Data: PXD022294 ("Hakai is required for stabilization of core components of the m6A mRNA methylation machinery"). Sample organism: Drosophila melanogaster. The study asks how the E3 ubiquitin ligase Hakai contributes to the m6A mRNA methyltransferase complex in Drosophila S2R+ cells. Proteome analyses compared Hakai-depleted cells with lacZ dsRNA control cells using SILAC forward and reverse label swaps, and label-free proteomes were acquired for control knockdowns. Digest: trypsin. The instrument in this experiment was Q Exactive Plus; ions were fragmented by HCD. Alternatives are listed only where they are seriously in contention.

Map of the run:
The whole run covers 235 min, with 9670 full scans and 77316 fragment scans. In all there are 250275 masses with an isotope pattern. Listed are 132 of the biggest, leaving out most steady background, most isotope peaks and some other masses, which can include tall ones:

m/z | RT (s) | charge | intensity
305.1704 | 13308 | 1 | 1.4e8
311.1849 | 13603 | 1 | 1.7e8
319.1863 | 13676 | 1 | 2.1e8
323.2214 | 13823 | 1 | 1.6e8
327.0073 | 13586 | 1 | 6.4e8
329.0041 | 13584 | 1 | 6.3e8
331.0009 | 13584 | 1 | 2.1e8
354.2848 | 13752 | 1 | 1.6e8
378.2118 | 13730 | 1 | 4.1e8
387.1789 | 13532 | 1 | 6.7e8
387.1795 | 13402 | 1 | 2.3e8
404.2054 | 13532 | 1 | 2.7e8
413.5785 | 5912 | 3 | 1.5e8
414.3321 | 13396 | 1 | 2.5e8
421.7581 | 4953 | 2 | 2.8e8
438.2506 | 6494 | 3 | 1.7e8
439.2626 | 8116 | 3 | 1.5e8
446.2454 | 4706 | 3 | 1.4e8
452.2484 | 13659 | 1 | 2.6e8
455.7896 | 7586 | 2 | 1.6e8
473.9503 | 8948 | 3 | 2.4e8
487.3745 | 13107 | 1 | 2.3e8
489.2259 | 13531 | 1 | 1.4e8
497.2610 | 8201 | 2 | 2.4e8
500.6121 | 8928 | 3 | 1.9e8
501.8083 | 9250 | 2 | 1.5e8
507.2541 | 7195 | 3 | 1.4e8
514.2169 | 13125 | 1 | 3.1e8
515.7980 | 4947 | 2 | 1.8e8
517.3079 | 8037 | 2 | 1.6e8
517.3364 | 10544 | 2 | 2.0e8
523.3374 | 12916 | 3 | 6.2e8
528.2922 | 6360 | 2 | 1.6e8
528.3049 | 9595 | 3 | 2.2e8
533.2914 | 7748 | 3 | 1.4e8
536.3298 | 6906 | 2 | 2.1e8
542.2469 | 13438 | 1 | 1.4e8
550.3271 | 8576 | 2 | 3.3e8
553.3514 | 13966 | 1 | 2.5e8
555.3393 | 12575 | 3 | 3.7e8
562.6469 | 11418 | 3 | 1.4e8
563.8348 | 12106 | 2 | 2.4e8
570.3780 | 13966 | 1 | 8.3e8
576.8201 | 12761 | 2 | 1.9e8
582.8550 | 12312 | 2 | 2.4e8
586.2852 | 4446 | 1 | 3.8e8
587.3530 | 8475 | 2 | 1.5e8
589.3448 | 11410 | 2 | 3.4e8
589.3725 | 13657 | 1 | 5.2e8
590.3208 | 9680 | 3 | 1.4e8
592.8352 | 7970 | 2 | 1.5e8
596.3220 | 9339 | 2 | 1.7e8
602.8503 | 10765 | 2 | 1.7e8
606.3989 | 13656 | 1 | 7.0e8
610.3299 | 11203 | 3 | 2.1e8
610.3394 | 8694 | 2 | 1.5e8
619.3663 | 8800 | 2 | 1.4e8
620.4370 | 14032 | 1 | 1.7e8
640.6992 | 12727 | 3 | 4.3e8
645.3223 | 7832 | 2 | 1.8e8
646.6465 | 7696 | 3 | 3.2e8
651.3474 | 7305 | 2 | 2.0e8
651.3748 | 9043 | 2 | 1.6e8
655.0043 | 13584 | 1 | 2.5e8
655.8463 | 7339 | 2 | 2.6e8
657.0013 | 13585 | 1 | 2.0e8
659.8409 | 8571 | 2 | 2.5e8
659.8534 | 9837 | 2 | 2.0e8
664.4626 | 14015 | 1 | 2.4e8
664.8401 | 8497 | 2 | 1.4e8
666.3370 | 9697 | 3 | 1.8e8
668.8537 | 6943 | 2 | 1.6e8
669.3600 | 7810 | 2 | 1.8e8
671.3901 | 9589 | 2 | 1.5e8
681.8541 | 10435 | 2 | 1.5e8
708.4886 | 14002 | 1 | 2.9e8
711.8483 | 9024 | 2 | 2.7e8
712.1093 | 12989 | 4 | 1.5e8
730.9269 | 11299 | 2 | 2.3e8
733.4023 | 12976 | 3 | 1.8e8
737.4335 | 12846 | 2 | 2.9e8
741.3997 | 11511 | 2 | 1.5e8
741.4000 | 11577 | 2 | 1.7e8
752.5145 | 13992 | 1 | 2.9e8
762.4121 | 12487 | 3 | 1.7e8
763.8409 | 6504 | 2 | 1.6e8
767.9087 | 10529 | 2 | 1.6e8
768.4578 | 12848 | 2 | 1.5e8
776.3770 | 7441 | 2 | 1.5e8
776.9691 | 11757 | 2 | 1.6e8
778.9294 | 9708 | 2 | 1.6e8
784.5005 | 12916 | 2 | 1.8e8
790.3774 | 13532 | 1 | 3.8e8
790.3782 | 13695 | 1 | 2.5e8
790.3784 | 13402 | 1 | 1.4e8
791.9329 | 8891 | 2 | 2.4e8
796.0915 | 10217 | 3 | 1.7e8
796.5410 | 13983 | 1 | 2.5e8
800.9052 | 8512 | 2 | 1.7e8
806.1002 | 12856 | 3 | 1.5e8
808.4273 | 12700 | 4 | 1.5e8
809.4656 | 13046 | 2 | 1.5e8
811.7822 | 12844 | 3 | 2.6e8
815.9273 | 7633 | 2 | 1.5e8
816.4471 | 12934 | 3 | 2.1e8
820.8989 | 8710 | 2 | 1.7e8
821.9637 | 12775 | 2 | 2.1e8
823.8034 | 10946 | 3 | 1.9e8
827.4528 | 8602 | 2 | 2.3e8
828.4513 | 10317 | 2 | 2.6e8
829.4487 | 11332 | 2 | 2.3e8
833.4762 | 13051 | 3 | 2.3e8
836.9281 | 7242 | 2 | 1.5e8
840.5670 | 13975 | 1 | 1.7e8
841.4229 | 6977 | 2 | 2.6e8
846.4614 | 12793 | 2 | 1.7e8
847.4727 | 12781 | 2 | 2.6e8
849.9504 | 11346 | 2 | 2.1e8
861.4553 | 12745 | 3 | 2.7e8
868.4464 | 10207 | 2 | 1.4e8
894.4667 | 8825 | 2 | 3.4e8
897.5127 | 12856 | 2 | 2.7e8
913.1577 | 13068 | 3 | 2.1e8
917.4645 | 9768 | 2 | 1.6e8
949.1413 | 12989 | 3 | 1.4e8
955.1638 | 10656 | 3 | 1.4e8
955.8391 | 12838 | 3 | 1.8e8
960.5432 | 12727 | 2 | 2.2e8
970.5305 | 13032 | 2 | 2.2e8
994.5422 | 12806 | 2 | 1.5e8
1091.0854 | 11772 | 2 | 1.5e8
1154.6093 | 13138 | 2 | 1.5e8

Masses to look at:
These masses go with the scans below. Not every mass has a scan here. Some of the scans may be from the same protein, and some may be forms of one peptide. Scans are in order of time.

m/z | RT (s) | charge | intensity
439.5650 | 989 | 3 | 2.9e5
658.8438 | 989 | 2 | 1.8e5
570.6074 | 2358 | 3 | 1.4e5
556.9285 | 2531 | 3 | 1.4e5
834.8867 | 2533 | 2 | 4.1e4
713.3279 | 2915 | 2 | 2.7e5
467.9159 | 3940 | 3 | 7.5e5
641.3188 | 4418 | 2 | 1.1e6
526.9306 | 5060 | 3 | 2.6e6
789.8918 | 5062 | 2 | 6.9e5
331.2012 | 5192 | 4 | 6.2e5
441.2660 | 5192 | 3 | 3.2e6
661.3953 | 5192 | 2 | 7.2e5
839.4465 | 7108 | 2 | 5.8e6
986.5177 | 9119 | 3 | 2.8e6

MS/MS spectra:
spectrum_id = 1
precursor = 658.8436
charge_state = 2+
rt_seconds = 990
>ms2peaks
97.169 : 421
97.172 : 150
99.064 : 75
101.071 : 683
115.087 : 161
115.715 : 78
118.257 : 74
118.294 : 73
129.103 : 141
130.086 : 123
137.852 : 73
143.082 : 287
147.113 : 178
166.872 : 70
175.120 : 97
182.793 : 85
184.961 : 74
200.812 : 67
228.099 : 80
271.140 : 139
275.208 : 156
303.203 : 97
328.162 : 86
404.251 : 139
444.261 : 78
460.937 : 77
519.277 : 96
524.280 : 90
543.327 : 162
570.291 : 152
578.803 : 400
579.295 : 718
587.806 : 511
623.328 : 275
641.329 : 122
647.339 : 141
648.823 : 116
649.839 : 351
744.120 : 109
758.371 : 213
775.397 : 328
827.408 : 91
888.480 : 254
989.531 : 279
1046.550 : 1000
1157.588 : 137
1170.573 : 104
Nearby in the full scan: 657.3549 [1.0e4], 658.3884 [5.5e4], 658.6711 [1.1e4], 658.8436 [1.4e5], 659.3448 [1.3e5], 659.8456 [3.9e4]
Peptide call: AAQGTIQQDEKK (confidence 0.99)
Peaks accounted for: 101.071 = Imm-Q, 115.087 = a(2), 129.103 = y(1)-H2O, 130.086 = y(1)-NH3, 143.082 = b(2), 147.113 = y(1), 271.140 = b(3), 275.208 = y(2), 328.162 = b(4), 404.251 = y(3), 519.277 = y(4), 524.280 = b(6)-H2O, 578.803 = y(10)-H2O^2+, 579.295 = y(10)-NH3^2+, 587.806 = y(10)^2+, 623.328 = y(11)^2+, 647.339 = y(5), 649.839 = p-H2O^2+, 758.371 = y(6)-NH3, 775.397 = y(6), 888.480 = y(7), 989.531 = y(8), 1046.550 = y(9), 1157.588 = y(10)-NH3, 1170.573 = b(11)

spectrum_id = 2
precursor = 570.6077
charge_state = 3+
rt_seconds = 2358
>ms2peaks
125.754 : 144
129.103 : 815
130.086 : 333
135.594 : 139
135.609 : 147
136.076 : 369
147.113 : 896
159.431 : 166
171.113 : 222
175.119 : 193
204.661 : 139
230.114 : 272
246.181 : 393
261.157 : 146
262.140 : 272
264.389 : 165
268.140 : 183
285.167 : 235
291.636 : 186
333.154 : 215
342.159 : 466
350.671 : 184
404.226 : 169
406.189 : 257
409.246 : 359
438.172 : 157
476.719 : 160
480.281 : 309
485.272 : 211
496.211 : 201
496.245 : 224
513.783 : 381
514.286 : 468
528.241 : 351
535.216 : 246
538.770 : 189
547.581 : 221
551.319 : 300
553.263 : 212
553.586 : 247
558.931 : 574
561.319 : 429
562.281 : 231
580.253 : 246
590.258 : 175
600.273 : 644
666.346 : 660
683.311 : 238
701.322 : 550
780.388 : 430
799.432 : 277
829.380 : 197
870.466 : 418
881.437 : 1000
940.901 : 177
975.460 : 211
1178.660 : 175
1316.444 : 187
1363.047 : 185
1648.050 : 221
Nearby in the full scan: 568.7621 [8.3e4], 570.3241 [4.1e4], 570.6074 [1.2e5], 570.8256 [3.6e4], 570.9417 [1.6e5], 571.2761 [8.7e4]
Peptide call: QREGETQTNDAAYVK (confidence 0.99)
Peaks accounted for: 129.103 = y(1)-H2O, 130.086 = y(1)-NH3, 136.076 = Imm-Y, 147.113 = y(1), 230.114 = internal TQ, 246.181 = y(2), 268.140 = b(2)-NH3, 285.167 = b(2), 291.636 = b(5)-H2O^2+, 342.159 = b(6)-H2O^2+, 406.189 = b(7)-H2O^2+, 409.246 = y(3), 480.281 = y(4), 496.245 = y(9)-H2O^2+, 551.319 = y(5), 580.253 = b(10)^2+, 600.273 = b(5), 666.346 = y(6), 683.311 = b(6)-H2O, 701.322 = b(6), 780.388 = y(7), 829.380 = b(7), 881.437 = y(8)

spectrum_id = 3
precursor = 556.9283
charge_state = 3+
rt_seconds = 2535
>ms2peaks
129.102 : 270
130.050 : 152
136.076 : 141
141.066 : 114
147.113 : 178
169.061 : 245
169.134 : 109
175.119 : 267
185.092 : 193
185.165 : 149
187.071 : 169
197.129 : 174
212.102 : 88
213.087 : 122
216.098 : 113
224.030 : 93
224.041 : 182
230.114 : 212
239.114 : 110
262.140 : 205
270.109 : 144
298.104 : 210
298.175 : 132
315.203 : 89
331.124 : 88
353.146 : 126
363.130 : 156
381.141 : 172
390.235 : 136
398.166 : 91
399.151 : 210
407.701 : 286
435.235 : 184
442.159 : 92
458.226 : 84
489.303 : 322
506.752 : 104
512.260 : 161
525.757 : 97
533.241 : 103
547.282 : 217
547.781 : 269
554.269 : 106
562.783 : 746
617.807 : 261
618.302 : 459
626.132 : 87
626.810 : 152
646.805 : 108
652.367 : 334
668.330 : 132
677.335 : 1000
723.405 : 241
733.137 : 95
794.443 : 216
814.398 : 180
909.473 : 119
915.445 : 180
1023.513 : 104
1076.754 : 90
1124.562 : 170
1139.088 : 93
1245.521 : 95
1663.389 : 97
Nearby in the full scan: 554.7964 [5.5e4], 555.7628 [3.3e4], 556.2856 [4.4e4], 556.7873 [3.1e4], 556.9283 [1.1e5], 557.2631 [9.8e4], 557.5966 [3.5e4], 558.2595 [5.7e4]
Peptide call: EGETQTNDAAYVKDK (confidence 0.99)
Peaks accounted for: 129.102 = y(1)-H2O, 136.076 = Imm-Y, 147.113 = y(1), 169.061 = b(2)-H2O, 187.071 = b(2), 212.102 = internal TQ-H2O, 216.098 = internal TN, 230.114 = internal TQ, 262.140 = y(2), 298.104 = b(3)-H2O, 331.124 = internal TND, 390.235 = y(3), 399.151 = b(4)-H2O, 489.303 = y(4), 512.260 = y(9)^2+, 554.269 = y(10)-NH3^2+, 562.783 = y(10)^2+, 617.807 = y(11)-H2O^2+, 618.302 = y(11)-NH3^2+, 626.810 = y(11)^2+, 652.367 = y(5), 668.330 = y(12)-H2O^2+, 677.335 = y(12)^2+, 723.405 = y(6), 794.443 = y(7), 909.473 = y(8), 1023.513 = y(9), 1124.562 = y(10)

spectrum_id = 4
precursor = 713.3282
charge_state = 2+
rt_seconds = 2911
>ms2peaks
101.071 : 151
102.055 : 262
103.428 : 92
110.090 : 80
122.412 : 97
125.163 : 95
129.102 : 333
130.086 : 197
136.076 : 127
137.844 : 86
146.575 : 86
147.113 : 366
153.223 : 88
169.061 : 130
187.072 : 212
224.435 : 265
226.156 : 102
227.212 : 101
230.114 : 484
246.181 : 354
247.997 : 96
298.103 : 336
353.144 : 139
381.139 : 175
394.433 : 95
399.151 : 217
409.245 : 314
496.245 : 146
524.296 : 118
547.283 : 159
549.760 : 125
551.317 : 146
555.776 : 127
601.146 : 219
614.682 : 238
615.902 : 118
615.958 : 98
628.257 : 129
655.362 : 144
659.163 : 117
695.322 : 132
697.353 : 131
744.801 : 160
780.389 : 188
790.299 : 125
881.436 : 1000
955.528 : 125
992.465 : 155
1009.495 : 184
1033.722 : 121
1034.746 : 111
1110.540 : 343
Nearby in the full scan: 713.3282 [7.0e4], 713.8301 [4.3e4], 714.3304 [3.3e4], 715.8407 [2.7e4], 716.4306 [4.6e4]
Compared with scan 3, this peptide measures about 243.12 Da lighter. Shared peaks include scan 3's b(2) and y(1). Moved by the same mass: scan 3's y(4) to 246.181 (y(2) here), y(5) to 409.245 (y(3) here), y(7) to 551.317 (y(5) here), y(9) to 780.389 (y(7) here), y(10) to 881.436 (y(8) here).
Peptide call: EGETQTNDAAYVK (confidence 0.99)
Peaks accounted for: 101.071 = Imm-Q, 102.055 = a(1), 129.102 = y(1)-H2O, 130.086 = y(1)-NH3, 136.076 = Imm-Y, 147.113 = y(1), 169.061 = b(2)-H2O, 187.072 = b(2), 230.114 = internal TQ, 246.181 = y(2), 298.103 = b(3)-H2O, 399.151 = b(4)-H2O, 409.245 = y(3), 496.245 = y(9)-H2O^2+, 551.317 = y(5), 555.776 = y(10)^2+, 628.257 = b(6)-H2O, 780.389 = y(7), 881.436 = y(8), 992.465 = y(9)-NH3, 1009.495 = y(9), 1110.540 = y(10)

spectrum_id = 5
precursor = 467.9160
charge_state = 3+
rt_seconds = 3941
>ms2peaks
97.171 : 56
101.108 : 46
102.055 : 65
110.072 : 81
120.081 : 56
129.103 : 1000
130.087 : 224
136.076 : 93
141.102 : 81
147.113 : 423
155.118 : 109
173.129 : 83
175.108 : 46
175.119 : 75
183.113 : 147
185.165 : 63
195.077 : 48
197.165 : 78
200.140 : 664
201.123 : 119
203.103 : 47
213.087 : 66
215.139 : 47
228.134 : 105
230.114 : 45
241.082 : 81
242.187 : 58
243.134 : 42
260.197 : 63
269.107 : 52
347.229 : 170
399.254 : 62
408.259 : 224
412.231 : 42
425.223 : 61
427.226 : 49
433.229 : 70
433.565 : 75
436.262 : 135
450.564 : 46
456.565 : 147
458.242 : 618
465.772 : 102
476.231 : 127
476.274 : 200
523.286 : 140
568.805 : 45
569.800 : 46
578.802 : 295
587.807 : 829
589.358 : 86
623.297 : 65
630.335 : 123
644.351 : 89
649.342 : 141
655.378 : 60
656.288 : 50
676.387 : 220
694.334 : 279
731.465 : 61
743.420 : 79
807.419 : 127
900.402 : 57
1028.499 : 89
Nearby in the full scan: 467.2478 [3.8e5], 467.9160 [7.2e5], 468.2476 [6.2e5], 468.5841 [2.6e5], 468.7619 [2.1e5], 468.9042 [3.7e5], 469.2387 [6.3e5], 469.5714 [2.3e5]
Peptide call: NIEDDERALAKK (confidence 0.99)
Peaks accounted for: 101.108 = Imm-K, 102.055 = Imm-E, 129.103 = y(1)-H2O, 130.087 = y(1)-NH3, 147.113 = y(1), 200.140 = a(2), 228.134 = b(2), 399.254 = y(7)-H2O^2+, 408.259 = y(7)^2+, 465.772 = y(8)^2+, 523.286 = y(9)^2+, 578.802 = y(10)-H2O^2+, 587.807 = y(10)^2+, 644.351 = y(11)^2+

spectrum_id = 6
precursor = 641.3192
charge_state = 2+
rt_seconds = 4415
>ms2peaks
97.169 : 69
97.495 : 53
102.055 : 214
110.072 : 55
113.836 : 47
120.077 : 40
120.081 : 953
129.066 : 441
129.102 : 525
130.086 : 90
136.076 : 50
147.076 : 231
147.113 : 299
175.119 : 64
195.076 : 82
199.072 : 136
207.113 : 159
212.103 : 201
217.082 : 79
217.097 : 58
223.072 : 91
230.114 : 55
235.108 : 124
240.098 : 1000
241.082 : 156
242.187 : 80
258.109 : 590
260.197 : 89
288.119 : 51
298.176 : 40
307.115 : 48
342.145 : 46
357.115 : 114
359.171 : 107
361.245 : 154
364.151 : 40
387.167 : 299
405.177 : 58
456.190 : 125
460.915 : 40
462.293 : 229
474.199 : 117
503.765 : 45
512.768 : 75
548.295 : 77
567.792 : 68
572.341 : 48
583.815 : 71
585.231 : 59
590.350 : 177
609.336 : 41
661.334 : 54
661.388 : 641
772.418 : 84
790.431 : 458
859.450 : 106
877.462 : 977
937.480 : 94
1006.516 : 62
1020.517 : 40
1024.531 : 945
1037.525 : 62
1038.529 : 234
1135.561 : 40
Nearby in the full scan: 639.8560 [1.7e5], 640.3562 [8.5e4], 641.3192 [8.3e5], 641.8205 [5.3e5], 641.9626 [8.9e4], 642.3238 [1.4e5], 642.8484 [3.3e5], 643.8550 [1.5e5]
Peptide call: EQFSEAQTTIK (confidence 0.99)
Peaks accounted for: 102.055 = a(1), 120.081 = Imm-F, 129.102 = y(1)-H2O, 130.086 = y(1)-NH3, 147.113 = y(1), 199.072 = internal SE-H2O, 207.113 = internal FS-CO, 217.082 = internal SE, 217.097 = internal FS-H2O, 230.114 = a(2), 235.108 = internal FS, 240.098 = b(2)-H2O, 241.082 = b(2)-NH3, 242.187 = y(2)-H2O, 258.109 = b(2), 260.197 = y(2), 288.119 = internal SEA, 361.245 = y(3), 364.151 = internal FSE, 387.167 = b(3)-H2O, 405.177 = b(3), 462.293 = y(4), 474.199 = b(4)-H2O, 503.765 = y(9)-H2O^2+, 512.768 = y(9)^2+, 567.792 = y(10)-H2O^2+, 572.341 = y(5)-H2O, 590.350 = y(5), 661.388 = y(6), 772.418 = y(7)-H2O, 790.431 = y(7), 859.450 = y(8)-H2O, 877.462 = y(8), 1006.516 = y(9)-H2O, 1024.531 = y(9), 1135.561 = y(10)-NH3

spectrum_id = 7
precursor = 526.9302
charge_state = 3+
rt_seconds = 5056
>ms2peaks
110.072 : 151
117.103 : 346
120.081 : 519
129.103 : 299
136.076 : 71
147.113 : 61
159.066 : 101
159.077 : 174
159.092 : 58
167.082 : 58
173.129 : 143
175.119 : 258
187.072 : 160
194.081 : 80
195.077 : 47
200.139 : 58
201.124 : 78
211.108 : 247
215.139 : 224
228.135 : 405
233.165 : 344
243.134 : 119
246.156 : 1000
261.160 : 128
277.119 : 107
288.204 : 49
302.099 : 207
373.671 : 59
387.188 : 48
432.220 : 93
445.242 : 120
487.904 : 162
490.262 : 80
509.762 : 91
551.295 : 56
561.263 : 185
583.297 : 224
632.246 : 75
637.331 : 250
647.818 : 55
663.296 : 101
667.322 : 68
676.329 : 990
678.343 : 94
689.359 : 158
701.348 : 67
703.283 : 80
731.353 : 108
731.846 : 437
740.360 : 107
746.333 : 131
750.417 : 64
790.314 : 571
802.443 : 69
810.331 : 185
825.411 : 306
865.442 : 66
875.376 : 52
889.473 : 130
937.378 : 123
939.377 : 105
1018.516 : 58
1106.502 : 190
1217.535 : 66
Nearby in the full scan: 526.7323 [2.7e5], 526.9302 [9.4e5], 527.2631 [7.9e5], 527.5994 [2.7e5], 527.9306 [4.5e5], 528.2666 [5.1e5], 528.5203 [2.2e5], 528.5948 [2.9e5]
Peptide call: VQGEFESLKEADAR (confidence 0.99)
Peaks accounted for: 120.081 = Imm-F, 159.077 = internal GE-CO, 173.129 = internal SL-CO, 175.119 = y(1), 187.072 = internal GE, 200.139 = a(2), 201.124 = internal SL, 211.108 = b(2)-NH3, 228.135 = b(2), 246.156 = y(2), 277.119 = internal EF, 432.220 = y(4), 445.242 = y(8)^2+, 509.762 = b(9)^2+, 561.263 = b(5), 583.297 = y(10)^2+, 647.818 = y(11)^2+, 667.322 = b(12)^2+, 676.329 = y(12)^2+, 689.359 = y(6), 731.353 = y(13)-H2O^2+, 731.846 = y(13)-NH3^2+, 740.360 = y(13)^2+, 802.443 = y(7), 889.473 = y(8), 1018.516 = b(9)

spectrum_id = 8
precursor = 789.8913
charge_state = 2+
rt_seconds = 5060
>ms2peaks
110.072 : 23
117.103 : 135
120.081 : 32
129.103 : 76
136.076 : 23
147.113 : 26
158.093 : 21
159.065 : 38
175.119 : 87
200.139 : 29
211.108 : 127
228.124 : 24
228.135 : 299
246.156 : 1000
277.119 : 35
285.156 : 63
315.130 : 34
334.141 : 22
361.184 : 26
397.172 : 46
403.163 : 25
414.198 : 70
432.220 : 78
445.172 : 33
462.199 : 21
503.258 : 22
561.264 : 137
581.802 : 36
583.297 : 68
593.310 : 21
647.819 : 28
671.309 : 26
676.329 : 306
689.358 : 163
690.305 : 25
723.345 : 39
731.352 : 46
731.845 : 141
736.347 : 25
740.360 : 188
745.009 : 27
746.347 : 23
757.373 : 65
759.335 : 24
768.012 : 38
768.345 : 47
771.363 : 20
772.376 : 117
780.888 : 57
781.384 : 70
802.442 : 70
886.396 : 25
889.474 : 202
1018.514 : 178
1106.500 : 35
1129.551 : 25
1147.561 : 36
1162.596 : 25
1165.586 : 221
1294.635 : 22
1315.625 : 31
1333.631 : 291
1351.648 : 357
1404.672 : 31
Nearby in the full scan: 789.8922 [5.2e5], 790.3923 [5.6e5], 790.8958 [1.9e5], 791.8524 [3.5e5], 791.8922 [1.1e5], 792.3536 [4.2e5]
Same neutral mass as scan 7, in a different charge state and at about the same time. Shared peaks include that scan's y(4), y(6), y(7), y(8), y(10)^2+, y(11)^2+, y(12)^2+ and y(13)^2+.
Peptide call: VQGEFESLKEADAR (confidence 0.99)
Peaks accounted for: 120.081 = Imm-F, 158.093 = y(1)-NH3, 175.119 = y(1), 200.139 = a(2), 211.108 = b(2)-NH3, 228.135 = b(2), 246.156 = y(2), 277.119 = internal EF, 285.156 = b(3), 315.130 = internal QGE, 334.141 = internal GEF, 361.184 = y(3), 397.172 = b(4)-NH3, 414.198 = b(4), 432.220 = y(4), 462.199 = internal QGEF, 561.264 = b(5), 583.297 = y(10)^2+, 647.819 = y(11)^2+, 676.329 = y(12)^2+, 689.358 = y(6), 690.305 = b(6), 731.352 = y(13)-H2O^2+, 731.845 = y(13)-NH3^2+, 740.360 = y(13)^2+, 759.335 = b(7)-H2O, 780.888 = p-H2O^2+, 781.384 = p-NH3^2+, 802.442 = y(7), 889.474 = y(8), 1018.514 = b(9), 1129.551 = b(10)-H2O, 1147.561 = b(10), 1165.586 = y(10), 1294.635 = y(11), 1315.625 = b(12)-H2O, 1333.631 = b(12), 1351.648 = y(12), 1404.672 = b(13)

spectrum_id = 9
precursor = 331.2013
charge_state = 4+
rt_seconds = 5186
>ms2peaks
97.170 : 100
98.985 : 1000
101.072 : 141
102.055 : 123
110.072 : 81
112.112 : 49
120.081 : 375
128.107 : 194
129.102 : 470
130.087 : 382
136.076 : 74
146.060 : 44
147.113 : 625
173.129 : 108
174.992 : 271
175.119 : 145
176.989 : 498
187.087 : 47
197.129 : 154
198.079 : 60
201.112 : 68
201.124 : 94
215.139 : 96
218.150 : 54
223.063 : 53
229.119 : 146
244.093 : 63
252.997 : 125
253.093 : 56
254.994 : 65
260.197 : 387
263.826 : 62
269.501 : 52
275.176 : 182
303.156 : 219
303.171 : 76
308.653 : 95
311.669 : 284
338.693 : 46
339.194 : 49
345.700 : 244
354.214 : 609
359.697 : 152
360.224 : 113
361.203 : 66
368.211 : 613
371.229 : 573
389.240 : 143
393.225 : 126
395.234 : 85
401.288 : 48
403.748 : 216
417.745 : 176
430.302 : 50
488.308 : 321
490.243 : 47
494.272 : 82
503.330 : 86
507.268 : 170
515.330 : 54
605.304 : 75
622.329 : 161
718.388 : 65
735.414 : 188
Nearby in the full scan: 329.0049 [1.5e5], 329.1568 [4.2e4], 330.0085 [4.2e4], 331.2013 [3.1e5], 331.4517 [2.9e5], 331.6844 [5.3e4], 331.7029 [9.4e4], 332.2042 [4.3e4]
Peptide call: KLHDQLVVEIK (confidence 0.99)
Peaks accounted for: 101.072 = Imm-Q, 102.055 = Imm-E, 110.072 = Imm-H, 129.102 = y(1)-H2O, 130.087 = y(1)-NH3, 147.113 = y(1), 260.197 = y(2), 303.156 = b(5)-NH3^2+, 311.669 = b(5)^2+, 359.697 = b(6)-NH3^2+, 368.211 = b(6)^2+, 371.229 = y(3)-H2O, 389.240 = y(3), 417.745 = b(7)^2+, 488.308 = y(4), 494.272 = b(4), 605.304 = b(5)-NH3, 622.329 = b(5), 718.388 = b(6)-NH3, 735.414 = b(6)

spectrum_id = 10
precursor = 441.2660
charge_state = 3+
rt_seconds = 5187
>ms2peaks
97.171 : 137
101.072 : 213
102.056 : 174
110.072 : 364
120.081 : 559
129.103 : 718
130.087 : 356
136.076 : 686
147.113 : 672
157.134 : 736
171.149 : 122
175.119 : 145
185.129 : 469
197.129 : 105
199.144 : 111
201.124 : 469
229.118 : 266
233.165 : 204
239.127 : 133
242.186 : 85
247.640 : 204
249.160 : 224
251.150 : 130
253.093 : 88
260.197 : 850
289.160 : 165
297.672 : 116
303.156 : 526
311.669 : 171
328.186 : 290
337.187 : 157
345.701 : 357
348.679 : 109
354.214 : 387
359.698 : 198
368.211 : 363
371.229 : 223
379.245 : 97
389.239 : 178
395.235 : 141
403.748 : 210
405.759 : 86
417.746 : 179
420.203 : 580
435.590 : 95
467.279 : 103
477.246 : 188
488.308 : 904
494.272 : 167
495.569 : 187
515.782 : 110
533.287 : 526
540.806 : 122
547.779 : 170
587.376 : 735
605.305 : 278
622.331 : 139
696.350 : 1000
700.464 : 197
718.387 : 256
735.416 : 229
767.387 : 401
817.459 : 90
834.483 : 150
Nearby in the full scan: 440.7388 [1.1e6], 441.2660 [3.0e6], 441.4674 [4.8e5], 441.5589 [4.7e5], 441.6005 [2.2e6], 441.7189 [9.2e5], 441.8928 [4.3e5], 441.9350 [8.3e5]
The same neutral mass as scan 9, in a different charge state and at about the same time. Recurring here: scan 9's b(5)^2+, b(6), b(6)^2+, b(7)^2+, y(1), y(2), y(3) and y(4).
Peptide call: KLHDQLVVEIK (confidence 0.99)
Peaks accounted for: 101.072 = Imm-Q, 102.056 = Imm-E, 110.072 = Imm-H, 129.103 = y(1)-H2O, 130.087 = y(1)-NH3, 147.113 = y(1), 171.149 = internal VV-CO, 199.144 = internal VV, 201.124 = internal VE-CO, 229.118 = internal VE, 239.127 = b(4)-NH3^2+, 242.186 = b(2), 247.640 = b(4)^2+, 251.150 = internal LH, 253.093 = internal HD, 260.197 = y(2), 303.156 = b(5)-NH3^2+, 311.669 = b(5)^2+, 328.186 = internal VVE, 359.698 = b(6)-NH3^2+, 368.211 = b(6)^2+, 371.229 = y(3)-H2O, 379.245 = b(3), 389.239 = y(3), 405.759 = y(7)-H2O^2+, 417.746 = b(7)^2+, 435.590 = p-NH3^3+, 467.279 = b(8)^2+, 477.246 = b(4)-NH3, 488.308 = y(4), 494.272 = b(4), 540.806 = y(9)^2+, 587.376 = y(5), 605.305 = b(5)-NH3, 622.331 = b(5), 700.464 = y(6), 718.387 = b(6)-NH3, 735.416 = b(6), 817.459 = b(7)-NH3, 834.483 = b(7)

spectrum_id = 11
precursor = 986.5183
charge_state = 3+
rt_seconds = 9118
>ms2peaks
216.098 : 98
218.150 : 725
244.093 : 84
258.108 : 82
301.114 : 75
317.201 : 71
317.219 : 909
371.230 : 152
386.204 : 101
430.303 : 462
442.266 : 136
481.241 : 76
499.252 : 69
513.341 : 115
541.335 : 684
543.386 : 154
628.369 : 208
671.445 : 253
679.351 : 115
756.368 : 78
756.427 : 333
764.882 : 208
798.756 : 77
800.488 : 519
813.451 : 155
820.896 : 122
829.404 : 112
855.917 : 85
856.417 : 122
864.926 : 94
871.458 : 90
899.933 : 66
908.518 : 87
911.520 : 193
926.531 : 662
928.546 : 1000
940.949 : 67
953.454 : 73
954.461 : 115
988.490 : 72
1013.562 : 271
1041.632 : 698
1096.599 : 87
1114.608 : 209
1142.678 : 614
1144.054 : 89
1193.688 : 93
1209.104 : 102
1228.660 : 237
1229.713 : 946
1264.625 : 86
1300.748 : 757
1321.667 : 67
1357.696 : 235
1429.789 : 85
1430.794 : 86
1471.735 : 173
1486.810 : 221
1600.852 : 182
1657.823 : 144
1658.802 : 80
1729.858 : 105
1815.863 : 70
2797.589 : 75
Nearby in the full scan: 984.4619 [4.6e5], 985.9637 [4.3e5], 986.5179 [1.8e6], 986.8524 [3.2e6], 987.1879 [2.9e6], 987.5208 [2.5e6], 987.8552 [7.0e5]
Peptide call: KLEAVSQGLSTNENGEASTLQEQLIVAK (confidence 0.99)
Peaks accounted for: 216.098 = internal SQ, 218.150 = y(2), 244.093 = internal NE, 258.108 = internal QE, 301.114 = internal ENG, 317.219 = y(3), 371.230 = b(3), 386.204 = internal AVSQ, 430.303 = y(4), 442.266 = b(4), 499.252 = internal LQEQ, 513.341 = a(5), 541.335 = b(5), 543.386 = y(5), 628.369 = b(6), 671.445 = y(6), 679.351 = b(13)^2+, 756.368 = b(15)-NH3^2+, 756.427 = b(7), 764.882 = b(15)^2+, 800.488 = y(7), 813.451 = b(8), 820.896 = b(16)-NH3^2+, 829.404 = b(16)^2+, 855.917 = b(17)-H2O^2+, 856.417 = b(17)-NH3^2+, 864.926 = b(17)^2+, 899.933 = b(18)-NH3^2+, 908.518 = b(9)-H2O, 911.520 = y(8)-NH3, 926.531 = b(9), 928.546 = y(8), 1013.562 = b(10), 1041.632 = y(9), 1096.599 = b(11)-H2O, 1114.608 = b(11), 1142.678 = y(10), 1144.054 = b(22)^2+, 1209.104 = y(23)^2+, 1228.660 = b(12), 1229.713 = y(11), 1264.625 = b(24)^2+, 1300.748 = y(12), 1357.696 = b(13), 1429.789 = y(13), 1430.794 = y(13) isotope, 1471.735 = b(14), 1486.810 = y(14), 1600.852 = y(15), 1815.863 = b(18)

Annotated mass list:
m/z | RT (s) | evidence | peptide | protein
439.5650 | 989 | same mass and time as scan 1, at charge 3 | AAQGTIQQDEKK | LD32453p (Q4QQB8)
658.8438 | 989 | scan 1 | AAQGTIQQDEKK | LD32453p (Q4QQB8)
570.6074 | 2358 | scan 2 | QREGETQTNDAAYVK | LD32453p (Q4QQB8)
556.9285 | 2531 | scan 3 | EGETQTNDAAYVKDK | LD32453p (Q4QQB8)
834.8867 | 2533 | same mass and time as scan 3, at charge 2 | EGETQTNDAAYVKDK | LD32453p (Q4QQB8)
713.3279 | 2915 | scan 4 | EGETQTNDAAYVK | LD32453p (Q4QQB8)
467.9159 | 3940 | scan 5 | NIEDDERALAKK | LD32453p (Q4QQB8)
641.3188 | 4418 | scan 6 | EQFSEAQTTIK | LD32453p (Q4QQB8)
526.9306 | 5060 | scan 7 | VQGEFESLKEADAR | LD32453p (Q4QQB8)
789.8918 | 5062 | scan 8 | VQGEFESLKEADAR | LD32453p (Q4QQB8)
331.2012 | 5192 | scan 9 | KLHDQLVVEIK | LD32453p (Q4QQB8)
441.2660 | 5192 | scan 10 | KLHDQLVVEIK | LD32453p (Q4QQB8)
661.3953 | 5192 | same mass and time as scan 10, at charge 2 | KLHDQLVVEIK | LD32453p (Q4QQB8)
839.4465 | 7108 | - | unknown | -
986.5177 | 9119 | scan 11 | KLEAVSQGLSTNENGEASTLQEQLIVAK | LD32453p (Q4QQB8)

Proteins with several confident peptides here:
- Scans 1, 2, 3, 4, 5, 6, 7, 8, 9, 10 and 11: 9 peptides of LD32453p (Q4QQB8). These scans cover residues 330-341, 348-359, 366-379, 390-428 and 443-470 of its 1190 residues.